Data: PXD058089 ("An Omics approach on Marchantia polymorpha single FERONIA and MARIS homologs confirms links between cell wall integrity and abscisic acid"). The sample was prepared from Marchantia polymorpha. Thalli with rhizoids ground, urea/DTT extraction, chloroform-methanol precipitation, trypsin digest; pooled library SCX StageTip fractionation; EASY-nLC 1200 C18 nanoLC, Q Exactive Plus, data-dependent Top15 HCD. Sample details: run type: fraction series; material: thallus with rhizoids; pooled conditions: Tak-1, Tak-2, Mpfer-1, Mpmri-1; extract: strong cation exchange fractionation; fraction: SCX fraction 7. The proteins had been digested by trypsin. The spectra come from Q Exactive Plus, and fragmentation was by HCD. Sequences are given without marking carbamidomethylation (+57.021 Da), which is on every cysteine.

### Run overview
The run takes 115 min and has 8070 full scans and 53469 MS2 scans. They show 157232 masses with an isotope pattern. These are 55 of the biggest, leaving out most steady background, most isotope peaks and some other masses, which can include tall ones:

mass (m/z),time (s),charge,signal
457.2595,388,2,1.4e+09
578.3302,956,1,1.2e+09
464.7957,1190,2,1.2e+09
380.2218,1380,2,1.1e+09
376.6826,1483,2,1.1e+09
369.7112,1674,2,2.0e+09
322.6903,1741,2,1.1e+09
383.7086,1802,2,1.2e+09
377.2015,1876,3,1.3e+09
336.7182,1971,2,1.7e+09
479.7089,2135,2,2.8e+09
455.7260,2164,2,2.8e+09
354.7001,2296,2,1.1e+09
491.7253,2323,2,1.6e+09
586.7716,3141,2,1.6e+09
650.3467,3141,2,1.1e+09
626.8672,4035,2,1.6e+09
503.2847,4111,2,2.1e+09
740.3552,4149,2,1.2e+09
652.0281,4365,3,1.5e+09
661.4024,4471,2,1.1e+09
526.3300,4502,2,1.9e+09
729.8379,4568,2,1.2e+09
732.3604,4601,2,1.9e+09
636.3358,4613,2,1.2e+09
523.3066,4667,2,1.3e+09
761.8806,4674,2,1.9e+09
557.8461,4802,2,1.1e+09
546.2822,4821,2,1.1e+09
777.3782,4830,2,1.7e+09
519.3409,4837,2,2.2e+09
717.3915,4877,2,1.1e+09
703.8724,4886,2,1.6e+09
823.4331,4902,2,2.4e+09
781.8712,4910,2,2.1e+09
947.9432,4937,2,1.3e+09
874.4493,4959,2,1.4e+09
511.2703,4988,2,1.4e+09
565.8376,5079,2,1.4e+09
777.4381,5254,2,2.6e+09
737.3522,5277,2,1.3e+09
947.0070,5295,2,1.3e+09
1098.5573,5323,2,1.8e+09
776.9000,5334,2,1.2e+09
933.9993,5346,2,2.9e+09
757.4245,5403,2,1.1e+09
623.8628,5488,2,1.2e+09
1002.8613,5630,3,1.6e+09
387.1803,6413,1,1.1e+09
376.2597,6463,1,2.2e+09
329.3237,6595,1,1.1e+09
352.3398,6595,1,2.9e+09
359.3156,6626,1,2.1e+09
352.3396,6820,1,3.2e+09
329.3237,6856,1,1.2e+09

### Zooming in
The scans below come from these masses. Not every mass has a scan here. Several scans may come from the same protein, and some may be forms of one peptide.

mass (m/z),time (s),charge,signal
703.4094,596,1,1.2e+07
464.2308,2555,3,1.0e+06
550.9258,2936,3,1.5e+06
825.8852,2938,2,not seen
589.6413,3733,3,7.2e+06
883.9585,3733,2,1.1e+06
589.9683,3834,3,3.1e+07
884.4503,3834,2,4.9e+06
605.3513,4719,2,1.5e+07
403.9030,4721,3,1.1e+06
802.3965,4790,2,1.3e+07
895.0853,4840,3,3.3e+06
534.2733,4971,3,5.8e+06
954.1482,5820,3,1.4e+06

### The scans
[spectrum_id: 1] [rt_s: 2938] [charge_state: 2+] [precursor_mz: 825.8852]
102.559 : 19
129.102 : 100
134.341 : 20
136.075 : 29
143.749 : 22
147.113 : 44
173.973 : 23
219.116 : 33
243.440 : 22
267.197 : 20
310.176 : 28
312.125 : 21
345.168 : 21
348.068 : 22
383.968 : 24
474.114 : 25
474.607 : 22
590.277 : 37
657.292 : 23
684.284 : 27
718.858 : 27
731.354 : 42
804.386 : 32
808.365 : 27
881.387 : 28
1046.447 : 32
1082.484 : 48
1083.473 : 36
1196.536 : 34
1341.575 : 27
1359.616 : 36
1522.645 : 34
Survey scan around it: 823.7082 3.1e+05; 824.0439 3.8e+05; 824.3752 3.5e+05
Assignments:
- 147.113: y1 +K
- 310.176: y2 +Y
- 881.387: y8
- 1196.536: y11 +SDL
- 1359.616: y12 +Y
- 1522.645: y13 +Y
- 657.292: b5
- 1341.575: b12
- 129.102: y1-H2O
- 136.075: Imm-Y
Leading candidate: KYYSDLAGEENAYK, very high, 99%
From: Uncharacterized protein (AXG93_4831s1300, A0A176W8F7)

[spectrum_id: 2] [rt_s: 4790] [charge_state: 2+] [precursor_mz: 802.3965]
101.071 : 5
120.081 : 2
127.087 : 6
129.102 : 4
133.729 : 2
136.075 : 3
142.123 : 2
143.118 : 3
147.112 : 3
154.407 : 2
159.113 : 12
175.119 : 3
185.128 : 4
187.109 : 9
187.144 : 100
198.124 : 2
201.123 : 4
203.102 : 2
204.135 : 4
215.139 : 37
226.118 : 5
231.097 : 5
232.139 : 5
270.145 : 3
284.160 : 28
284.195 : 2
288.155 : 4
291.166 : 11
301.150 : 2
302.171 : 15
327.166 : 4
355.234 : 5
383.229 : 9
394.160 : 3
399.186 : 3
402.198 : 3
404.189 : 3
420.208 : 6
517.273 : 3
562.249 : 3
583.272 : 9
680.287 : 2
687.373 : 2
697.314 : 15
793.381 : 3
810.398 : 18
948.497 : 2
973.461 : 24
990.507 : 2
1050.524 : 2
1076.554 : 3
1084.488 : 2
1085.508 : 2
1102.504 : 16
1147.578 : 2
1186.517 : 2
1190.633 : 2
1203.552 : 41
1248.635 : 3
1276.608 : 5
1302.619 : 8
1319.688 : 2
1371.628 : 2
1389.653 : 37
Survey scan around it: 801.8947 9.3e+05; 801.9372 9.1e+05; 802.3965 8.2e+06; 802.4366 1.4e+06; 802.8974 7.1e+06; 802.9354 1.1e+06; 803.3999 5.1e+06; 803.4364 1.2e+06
Assignments:
- 147.112: y1 +K
- 204.135: y2 +G
- 291.166: y3 +S
- 420.208: y4 +E
- 583.272: y5 +Y
- 697.314: y6 +N
- 810.398: y7 +L
- 973.461: y8 +Y
- 1102.504: y9 +E
- 1203.552: y10 +T
- 1302.619: y11 +V
- 1389.653: y12 +S
- 215.139: b2 +TI
- 302.171: b3 +S
- 129.102: y1-H2O
- 187.109: y2-NH3
- 402.198: y4-H2O
- 680.287: y6-NH3
- 1084.488: y9-H2O
- 1186.517: y10-NH3
- 284.160: b3-H2O
- 383.229: b4-H2O
- 187.144: a2
- 201.123: internal IS
- 203.102: internal TE-CO
- 231.097: internal TE
- 270.145: internal SVT-H2O
- 288.155: internal SVT
- 394.160: internal TEY
- 136.075: Imm-Y
Leading candidate: TISVTEYLNYESGK, very high, 99%
From: methionine--tRNA ligase (Mp_6g20530, A0AAF6BU74)

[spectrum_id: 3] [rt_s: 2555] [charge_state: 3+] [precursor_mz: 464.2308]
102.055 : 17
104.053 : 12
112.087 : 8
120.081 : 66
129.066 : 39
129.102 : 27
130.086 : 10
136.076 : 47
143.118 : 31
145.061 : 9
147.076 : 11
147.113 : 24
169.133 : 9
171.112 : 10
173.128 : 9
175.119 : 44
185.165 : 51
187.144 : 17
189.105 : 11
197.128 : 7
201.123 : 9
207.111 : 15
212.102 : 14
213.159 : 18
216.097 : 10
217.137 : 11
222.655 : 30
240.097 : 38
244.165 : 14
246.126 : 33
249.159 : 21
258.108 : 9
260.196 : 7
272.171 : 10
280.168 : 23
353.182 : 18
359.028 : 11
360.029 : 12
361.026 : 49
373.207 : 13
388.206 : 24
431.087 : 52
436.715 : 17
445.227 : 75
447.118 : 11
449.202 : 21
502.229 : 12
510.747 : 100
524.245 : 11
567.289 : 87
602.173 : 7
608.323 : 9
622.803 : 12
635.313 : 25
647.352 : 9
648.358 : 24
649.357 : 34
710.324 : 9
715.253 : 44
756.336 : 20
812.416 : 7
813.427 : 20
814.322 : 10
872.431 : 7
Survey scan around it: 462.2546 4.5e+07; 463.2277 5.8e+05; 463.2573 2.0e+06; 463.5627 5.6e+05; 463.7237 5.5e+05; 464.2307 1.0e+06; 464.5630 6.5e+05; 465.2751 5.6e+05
Assignments:
- 175.119: y1 +R
- 222.655: y3^2+ +IR
- 280.168: y4^2+ +D
- 388.206: y6^2+ +TD
- 445.227: y7^2+ +N
- 510.747: y8^2+ +M
- 567.289: y9^2+ +L
- 258.108: b2 +EQ
- 502.229: b4 +LM
- 436.715: y7-NH3^2+
- 622.803: y10-NH3^2+
- 240.097: b2-H2O
- 353.182: b3-H2O
- 102.055: a1
- 104.053: Imm-M
- 112.087: Imm-R-NH3
Leading candidate: EQLMNTDDIRR, very high, 99%
From: Rad21/Rec8-like protein N-terminal domain-containing protein (Mp_5g04800, A0AAF6BF03)

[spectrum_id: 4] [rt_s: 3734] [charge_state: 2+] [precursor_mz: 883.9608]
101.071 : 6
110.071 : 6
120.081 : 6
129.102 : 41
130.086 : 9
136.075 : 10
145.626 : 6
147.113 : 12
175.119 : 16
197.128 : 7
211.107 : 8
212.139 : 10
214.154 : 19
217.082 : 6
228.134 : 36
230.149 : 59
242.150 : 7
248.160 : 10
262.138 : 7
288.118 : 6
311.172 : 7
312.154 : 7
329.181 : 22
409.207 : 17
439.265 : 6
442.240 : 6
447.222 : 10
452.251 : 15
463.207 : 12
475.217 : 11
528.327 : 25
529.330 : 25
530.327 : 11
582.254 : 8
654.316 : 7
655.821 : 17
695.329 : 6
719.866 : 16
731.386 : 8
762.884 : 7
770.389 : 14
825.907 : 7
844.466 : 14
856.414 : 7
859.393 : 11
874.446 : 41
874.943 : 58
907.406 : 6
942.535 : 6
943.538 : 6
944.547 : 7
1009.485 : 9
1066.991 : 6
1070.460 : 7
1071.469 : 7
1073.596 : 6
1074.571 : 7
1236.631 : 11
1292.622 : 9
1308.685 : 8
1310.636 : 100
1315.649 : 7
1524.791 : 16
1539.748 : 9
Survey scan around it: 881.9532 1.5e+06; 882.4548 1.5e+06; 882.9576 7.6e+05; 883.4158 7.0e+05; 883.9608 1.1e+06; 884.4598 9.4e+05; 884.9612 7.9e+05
Assignments:
- 147.113: y1 +K
- 248.160: y2 +T
- 452.251: y4 +GF
- 654.316: y6 +SD
- 1009.485: y10
- 1310.636: y13 +PGF
- 655.821: y13^2+
- 719.866: y14^2+ +K
- 770.389: y15^2+ +T
- 228.134: b2 +VQ
- 329.181: b3 +T
- 1315.649: b13
- 129.102: y1-H2O
- 130.086: y1-NH3
- 230.149: y2-H2O
- 1292.622: y13-H2O
- 825.907: y16-NH3^2+
- 211.107: b2-NH3
- 311.172: b3-H2O
- 312.154: b3-NH3
- 439.265: b4-H2O
- 874.943: p-H2O^2+
- 101.071: Imm-Q
- 120.081: Imm-F
Leading candidate: VQTKPGFANGLSDGFTK, very high, 99%
From: Uncharacterized protein (AXG93_4831s1300, A0A176W8F7)

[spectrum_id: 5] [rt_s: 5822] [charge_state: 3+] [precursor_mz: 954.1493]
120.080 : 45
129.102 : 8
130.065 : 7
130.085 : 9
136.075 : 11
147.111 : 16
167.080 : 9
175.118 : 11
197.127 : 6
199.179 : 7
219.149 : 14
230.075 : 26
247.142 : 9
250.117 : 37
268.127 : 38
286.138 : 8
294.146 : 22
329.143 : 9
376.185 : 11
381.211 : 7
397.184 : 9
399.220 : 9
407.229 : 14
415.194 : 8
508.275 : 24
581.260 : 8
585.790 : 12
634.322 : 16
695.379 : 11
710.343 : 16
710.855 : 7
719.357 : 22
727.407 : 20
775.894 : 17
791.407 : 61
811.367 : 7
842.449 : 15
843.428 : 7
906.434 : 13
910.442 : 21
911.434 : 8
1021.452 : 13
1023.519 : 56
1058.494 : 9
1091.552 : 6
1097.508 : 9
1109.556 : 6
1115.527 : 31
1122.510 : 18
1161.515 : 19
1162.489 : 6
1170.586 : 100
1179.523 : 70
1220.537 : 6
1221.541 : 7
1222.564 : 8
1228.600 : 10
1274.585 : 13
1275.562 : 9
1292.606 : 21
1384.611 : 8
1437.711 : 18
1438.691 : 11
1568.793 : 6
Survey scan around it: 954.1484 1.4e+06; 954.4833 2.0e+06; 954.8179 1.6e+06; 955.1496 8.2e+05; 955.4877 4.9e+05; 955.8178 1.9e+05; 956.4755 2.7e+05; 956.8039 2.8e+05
Assignments:
- 147.111: y1 +K
- 294.146: y2 +M(+15.99)
- 407.229: y3 +L
- 508.275: y4 +T
- 791.407: y6 +PW
- 906.434: y7 +D
- 1021.452: y8 +D
- 1122.510: y9 +T
- 1179.523: y10 +G
- 1292.606: y11 +L
- 230.075: b2 +DN
- 329.143: b3 +V
- 811.367: b7
- 910.442: b8 +V
- 1023.519: b9 +I
- 1170.586: b10 +F
- 585.790: b10^2+
- 634.322: b11^2+ +P
- 1568.793: b14 +STL
- 129.102: y1-H2O
- 130.085: y1-NH3
- 727.407: y6-CH4SO
- 1115.527: y10-CH4SO
- 1161.515: y10-H2O
- 1162.489: y10-NH3
- 581.260: y10-H2O^2+
- 397.184: b7-H2O^2+
- 1437.711: b13-H2O
- 1438.691: b13-NH3
- 719.357: b13-H2O^2+
- 775.894: b14-H2O^2+
- 197.127: internal VP
- 268.127: internal PST-H2O
- 286.138: internal PST
- 399.220: internal PSTL
- 695.379: internal PFHTVI
- 120.080: Imm-F
Leading candidate: DNVPFHTVIFPSTLLGTDDPWTLM(+15.99)K, very high, 99%
From: methionine--tRNA ligase (Mp_6g20530, A0AAF6BU74)

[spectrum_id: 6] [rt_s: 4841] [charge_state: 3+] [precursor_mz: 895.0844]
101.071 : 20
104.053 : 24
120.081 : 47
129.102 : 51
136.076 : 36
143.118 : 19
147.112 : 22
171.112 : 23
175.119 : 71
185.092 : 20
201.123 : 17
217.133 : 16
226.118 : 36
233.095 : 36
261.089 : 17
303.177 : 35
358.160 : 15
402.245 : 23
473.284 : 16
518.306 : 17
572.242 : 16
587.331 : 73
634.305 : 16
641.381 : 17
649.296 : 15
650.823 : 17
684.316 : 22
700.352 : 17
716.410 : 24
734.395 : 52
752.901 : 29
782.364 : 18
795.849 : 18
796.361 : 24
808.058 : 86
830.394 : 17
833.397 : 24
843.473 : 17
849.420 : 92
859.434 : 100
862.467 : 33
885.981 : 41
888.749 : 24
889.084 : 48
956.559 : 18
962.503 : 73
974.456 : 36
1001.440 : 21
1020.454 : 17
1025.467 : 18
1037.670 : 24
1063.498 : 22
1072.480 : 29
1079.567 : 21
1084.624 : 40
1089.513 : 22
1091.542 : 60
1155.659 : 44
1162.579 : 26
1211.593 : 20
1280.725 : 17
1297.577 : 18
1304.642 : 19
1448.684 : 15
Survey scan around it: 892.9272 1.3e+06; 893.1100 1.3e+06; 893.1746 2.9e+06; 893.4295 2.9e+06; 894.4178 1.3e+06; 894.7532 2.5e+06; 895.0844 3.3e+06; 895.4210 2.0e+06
Assignments:
- 175.119: y1 +R
- 859.434: y7
- 974.456: y8 +D
- 1025.467: y17^2+
- 1089.513: y18^2+ +K
- 1211.593: y20^2+ +PF
- 808.058: y20^3+
- 261.089: b2 +EM
- 1072.480: b9-H2O
- 233.095: a2
- 888.749: p-H2O^3+
- 889.084: p-NH3^3+
- 101.071: Imm-Q
- 104.053: Imm-M
- 120.081: Imm-F
Leading candidate: EMPFKDQDVFVEDKDPMLVEDR picked at isotope +1, high, 85%
From: Rad21/Rec8-like protein N-terminal domain-containing protein (Mp_5g04800, A0AAF6BF03)

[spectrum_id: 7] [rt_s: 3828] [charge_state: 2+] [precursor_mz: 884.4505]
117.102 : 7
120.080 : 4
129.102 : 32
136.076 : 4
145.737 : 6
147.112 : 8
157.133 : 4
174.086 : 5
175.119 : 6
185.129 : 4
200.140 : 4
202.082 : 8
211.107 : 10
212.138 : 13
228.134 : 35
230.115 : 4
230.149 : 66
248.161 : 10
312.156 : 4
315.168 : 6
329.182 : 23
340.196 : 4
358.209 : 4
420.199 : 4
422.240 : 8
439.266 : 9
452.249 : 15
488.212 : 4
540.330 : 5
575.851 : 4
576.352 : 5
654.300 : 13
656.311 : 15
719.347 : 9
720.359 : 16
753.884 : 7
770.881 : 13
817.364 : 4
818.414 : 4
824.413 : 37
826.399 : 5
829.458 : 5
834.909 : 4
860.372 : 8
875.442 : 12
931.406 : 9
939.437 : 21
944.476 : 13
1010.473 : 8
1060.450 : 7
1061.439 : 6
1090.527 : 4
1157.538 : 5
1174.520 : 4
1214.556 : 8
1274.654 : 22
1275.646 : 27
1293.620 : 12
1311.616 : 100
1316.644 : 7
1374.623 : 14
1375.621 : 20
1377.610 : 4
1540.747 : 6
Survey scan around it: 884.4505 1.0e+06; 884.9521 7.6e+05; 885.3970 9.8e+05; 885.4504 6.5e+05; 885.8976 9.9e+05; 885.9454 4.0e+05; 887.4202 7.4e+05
Compared with scan 4, this peptide measures about 0.98 Da heavier. Recurring here: scan 4's b2, b3, y1, y2, y4 and y6. Shifted by that mass, divided by the ion's charge: scan 4's b13 to 1316.644, y10 to 1010.473, y13 to 1311.616, y13^2+ to 656.311, y14^2+ to 720.359.
Assignments:
- 147.112: y1 +K
- 248.161: y2 +T
- 452.249: y4 +GF
- 654.300: y6 +SD
- 824.413: y8 +GL
- 939.437: y9 +N(+0.98)
- 1010.473: y10 +A
- 1157.538: y11 +F
- 1214.556: y12 +G
- 1311.616: y13 +P
- 656.311: y13^2+
- 720.359: y14^2+ +K
- 1540.747: y15 +T
- 770.881: y15^2+
- 834.909: y16^2+ +Q
- 228.134: b2 +VQ
- 329.182: b3 +T
- 829.458: b8
- 944.476: b9 +N(+0.98)
- 1316.644: b13
- 129.102: y1-H2O
- 230.149: y2-H2O
- 1293.620: y13-H2O
- 826.399: y16-NH3^2+
- 211.107: b2-NH3
- 312.156: b3-NH3
- 439.266: b4-H2O
- 200.140: a2
- 875.442: p-H2O^2+
- 230.115: internal QT
- 340.196: internal QTK-H2O
- 358.209: internal QTK
- 488.212: internal PGFAN(+0.98)
- 120.080: Imm-F
Leading candidate: VQTKPGFAN(+0.98)GLSDGFTK, very high, 99%
From: Uncharacterized protein (AXG93_4831s1300, A0A176W8F7)

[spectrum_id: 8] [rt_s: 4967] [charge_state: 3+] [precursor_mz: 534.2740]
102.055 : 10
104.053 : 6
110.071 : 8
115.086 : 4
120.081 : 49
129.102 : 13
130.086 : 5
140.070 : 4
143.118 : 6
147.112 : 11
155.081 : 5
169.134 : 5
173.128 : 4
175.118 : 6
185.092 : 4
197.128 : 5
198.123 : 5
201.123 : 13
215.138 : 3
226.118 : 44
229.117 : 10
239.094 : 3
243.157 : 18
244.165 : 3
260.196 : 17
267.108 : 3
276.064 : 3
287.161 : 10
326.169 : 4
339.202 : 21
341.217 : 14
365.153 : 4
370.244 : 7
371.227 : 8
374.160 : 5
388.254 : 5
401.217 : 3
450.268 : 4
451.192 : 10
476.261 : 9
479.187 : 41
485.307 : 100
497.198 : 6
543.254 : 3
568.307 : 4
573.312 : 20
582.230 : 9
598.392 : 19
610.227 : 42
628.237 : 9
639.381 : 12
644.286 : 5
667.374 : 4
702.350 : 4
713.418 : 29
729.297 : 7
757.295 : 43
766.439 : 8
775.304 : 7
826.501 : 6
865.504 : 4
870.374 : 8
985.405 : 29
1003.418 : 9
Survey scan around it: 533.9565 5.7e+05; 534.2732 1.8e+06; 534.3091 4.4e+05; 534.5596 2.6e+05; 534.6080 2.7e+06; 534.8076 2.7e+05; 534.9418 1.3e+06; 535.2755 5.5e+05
Assignments:
- 147.112: y1 +K
- 260.196: y2 +L
- 388.254: y3 +Q
- 485.307: y4 +P
- 243.157: y4^2+
- 598.392: y5 +L
- 713.418: y6 +D
- 826.501: y7 +L
- 497.198: b4
- 628.237: b5 +M
- 775.304: b6 +F
- 1003.418: b8 +LD
- 129.102: y1-H2O
- 130.086: y1-NH3
- 370.244: y3-H2O
- 371.227: y3-NH3
- 479.187: b4-H2O
- 610.227: b5-H2O
- 757.295: b6-H2O
- 870.374: b7-H2O
- 985.405: b8-H2O
- 102.055: a1
- 198.123: internal PQ-CO
- 201.123: internal LD-CO
- 226.118: internal PQ
- 229.117: internal LD
- 267.108: internal EH
- 326.169: internal DLP
- 339.202: internal LPQ
- 104.053: Imm-M
- 110.071: Imm-H
- 120.081: Imm-F
Leading candidate: ETEHMFLDLPQLK, very high, 99%
From: methionine--tRNA ligase (Mp_6g20530, A0AAF6BU74)

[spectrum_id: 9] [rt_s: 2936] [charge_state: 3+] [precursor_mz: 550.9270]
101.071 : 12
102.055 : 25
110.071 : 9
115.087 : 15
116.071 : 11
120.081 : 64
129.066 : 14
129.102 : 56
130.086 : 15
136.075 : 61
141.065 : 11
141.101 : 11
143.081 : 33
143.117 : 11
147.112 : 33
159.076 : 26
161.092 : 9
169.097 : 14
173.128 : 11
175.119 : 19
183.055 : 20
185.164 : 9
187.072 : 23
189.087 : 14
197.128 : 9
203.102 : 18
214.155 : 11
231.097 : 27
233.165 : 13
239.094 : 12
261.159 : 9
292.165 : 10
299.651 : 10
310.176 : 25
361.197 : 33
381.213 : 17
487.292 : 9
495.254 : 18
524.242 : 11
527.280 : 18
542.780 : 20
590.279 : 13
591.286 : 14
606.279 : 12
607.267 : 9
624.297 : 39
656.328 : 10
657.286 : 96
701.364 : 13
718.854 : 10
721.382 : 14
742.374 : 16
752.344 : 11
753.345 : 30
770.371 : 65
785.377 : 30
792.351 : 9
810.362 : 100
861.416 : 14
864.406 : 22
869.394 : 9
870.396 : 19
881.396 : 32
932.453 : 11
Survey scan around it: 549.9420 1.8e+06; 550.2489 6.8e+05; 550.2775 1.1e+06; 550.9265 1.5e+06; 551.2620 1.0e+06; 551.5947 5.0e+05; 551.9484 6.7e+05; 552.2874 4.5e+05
The same neutral mass as scan 1, in a different charge state and at about the same time. Recurring here: scan 1's b5, y1, y2 and y8.
Assignments:
- 147.112: y1 +K
- 310.176: y2 +Y
- 381.213: y3 +A
- 495.254: y4 +N
- 624.297: y5 +E
- 753.345: y6 +E
- 810.362: y7 +G
- 881.396: y8 +A
- 292.165: b2 +KY
- 657.286: b5 +YSD
- 770.371: b6 +L
- 129.102: y1-H2O
- 130.086: y1-NH3
- 607.267: y5-NH3
- 792.351: y7-H2O
- 742.374: a6
- 101.071: internal AG-CO
- 129.066: internal AG
- 159.076: internal GE-CO
- 187.072: internal GE
- 102.055: Imm-E
- 136.075: Imm-Y
Leading candidate: KYYSDLAGEENAYK, very high, 99%
From: Uncharacterized protein (AXG93_4831s1300, A0A176W8F7)

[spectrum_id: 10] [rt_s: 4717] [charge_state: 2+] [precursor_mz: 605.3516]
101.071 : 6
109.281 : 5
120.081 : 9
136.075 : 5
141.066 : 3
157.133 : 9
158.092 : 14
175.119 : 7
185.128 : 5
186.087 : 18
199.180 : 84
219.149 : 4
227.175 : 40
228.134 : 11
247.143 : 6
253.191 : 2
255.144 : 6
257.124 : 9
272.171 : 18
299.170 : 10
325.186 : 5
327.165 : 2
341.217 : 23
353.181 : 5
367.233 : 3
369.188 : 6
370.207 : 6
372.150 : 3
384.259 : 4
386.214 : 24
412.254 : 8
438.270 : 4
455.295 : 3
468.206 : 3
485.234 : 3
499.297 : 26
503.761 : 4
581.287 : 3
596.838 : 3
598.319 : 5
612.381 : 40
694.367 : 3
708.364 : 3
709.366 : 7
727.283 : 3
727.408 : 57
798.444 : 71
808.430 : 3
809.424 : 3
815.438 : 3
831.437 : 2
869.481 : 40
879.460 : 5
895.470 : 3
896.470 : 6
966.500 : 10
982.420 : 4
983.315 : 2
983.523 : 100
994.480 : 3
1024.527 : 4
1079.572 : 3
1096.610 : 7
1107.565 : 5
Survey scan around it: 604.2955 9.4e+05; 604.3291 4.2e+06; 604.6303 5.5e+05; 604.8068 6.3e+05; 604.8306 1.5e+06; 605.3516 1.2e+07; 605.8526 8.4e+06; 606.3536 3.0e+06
Assignments:
- 175.119: y1 +R
- 272.171: y2 +P
- 386.214: y3 +N
- 499.297: y4 +I
- 612.381: y5 +L
- 727.408: y6 +D
- 798.444: y7 +A
- 869.481: y8 +A
- 983.523: y9 +N
- 1096.610: y10 +L
- 227.175: b2 +LL
- 341.217: b3 +N
- 412.254: b4 +A
- 598.319: b6 +AD
- 158.092: y1-NH3
- 255.144: y2-NH3
- 369.188: y3-NH3
- 966.500: y9-NH3
- 1079.572: y10-NH3
- 581.287: b6-NH3
- 199.180: a2
- 384.259: a4
- 596.838: p-NH3^2+
- 186.087: internal NA
- 228.134: internal LN
- 257.124: internal NAA
- 299.170: internal LNA
- 325.186: internal INP
- 370.207: internal LNAA
- 372.150: internal NAAD
- 438.270: internal LINP
Leading candidate: LLNAADLINPR, very high, 99%
From: methionine--tRNA ligase (Mp_6g20530, A0AAF6BU74)

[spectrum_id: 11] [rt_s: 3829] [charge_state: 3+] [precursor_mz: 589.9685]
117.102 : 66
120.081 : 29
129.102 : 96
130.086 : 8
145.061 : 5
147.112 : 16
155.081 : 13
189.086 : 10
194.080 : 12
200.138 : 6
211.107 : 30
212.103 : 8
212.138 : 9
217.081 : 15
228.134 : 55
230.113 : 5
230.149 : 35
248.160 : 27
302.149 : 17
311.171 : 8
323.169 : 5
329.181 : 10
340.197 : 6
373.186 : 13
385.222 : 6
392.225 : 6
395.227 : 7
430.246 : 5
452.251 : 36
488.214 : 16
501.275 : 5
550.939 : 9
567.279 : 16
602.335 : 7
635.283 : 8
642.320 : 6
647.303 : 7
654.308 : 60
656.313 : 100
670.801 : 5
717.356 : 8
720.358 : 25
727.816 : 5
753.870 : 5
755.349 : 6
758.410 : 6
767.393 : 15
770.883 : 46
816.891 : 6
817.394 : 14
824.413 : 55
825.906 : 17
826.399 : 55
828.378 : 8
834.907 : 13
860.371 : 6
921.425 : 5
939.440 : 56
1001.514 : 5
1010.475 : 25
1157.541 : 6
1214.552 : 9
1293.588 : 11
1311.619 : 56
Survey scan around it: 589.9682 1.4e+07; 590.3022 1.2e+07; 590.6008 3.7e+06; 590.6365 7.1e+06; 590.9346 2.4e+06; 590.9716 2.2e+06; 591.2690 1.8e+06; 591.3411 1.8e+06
Same neutral mass as scan 7, in a different charge state and at about the same time. Shared peaks include that scan's y9, y10, y11, y13, y13^2+, y14^2+, y15^2+ and y16^2+.
Assignments:
- 147.112: y1 +K
- 248.160: y2 +T
- 395.227: y3 +F
- 452.251: y4 +G
- 567.279: y5 +D
- 654.308: y6 +S
- 767.393: y7 +L
- 824.413: y8 +G
- 939.440: y9 +N(+0.98)
- 1010.475: y10 +A
- 1157.541: y11 +F
- 1311.619: y13 +PG
- 656.313: y13^2+
- 720.358: y14^2+ +K
- 770.883: y15^2+ +T
- 834.907: y16^2+ +Q
- 228.134: b2 +VQ
- 329.181: b3 +T
- 758.410: b7
- 129.102: y1-H2O
- 130.086: y1-NH3
- 230.149: y2-H2O
- 921.425: y9-H2O
- 647.303: y13-H2O^2+
- 825.906: y16-H2O^2+
- 826.399: y16-NH3^2+
- 211.107: b2-NH3
- 311.171: b3-H2O
- 200.138: a2
- 155.081: internal PG
- 212.103: internal QT-H2O
- 230.113: internal QT
- 302.149: internal PGF
- 373.186: internal PGFA
- 430.246: internal KPGF
- 488.214: internal PGFAN(+0.98)
- 120.081: Imm-F
Leading candidate: VQTKPGFAN(+0.98)GLSDGFTK, very high, 99%
From: Uncharacterized protein (AXG93_4831s1300, A0A176W8F7)

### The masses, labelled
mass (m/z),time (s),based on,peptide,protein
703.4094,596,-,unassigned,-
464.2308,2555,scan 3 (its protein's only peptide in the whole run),EQLMNTDDIRR,Rad21/Rec8-like protein N-terminal domain-containing protein (A0AAF6BF03) (rests on one peptide)
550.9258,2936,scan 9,KYYSDLAGEENAYK,Uncharacterized protein (A0A176W8F7)
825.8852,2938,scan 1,KYYSDLAGEENAYK,Uncharacterized protein (A0A176W8F7)
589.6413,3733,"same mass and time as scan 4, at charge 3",VQTKPGFANGLSDGFTK,Uncharacterized protein (A0A176W8F7)
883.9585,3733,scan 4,VQTKPGFANGLSDGFTK,Uncharacterized protein (A0A176W8F7)
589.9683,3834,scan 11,VQTKPGFAN(+0.98)GLSDGFTK,Uncharacterized protein (A0A176W8F7)
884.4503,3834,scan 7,VQTKPGFAN(+0.98)GLSDGFTK,Uncharacterized protein (A0A176W8F7)
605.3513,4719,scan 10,LLNAADLINPR,methionine--tRNA ligase (A0AAF6BU74)
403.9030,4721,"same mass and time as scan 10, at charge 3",LLNAADLINPR,methionine--tRNA ligase (A0AAF6BU74)
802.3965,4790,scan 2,TISVTEYLNYESGK,methionine--tRNA ligase (A0AAF6BU74)
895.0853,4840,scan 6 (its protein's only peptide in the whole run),EMPFKDQDVFVEDKDPMLVEDR picked at isotope +1,Rad21/Rec8-like protein N-terminal domain-containing protein (A0AAF6BF03) (rests on one peptide)
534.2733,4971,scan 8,ETEHMFLDLPQLK,methionine--tRNA ligase (A0AAF6BU74)
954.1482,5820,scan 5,DNVPFHTVIFPSTLLGTDDPWTLM(+15.99)K,methionine--tRNA ligase (A0AAF6BU74)

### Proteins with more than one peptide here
- Scans 1, 4, 7, 9 and 11: 2 peptides of Uncharacterized protein (AXG93_4831s1300, A0A176W8F7). These scans cover residues 175-188 and 219-235 of its 387 residues.
- Scans 2, 5, 8 and 10: 4 peptides of methionine--tRNA ligase (Mp_6g20530, A0AAF6BU74). These scans cover residues 204-214, 226-238 and 335-373 of its 825 residues.
- Scans 3 and 6: 2 peptides of Rad21/Rec8-like protein N-terminal domain-containing protein (Mp_5g04800, A0AAF6BF03). These scans cover residues 482-503 and 595-605 of its 1103 residues.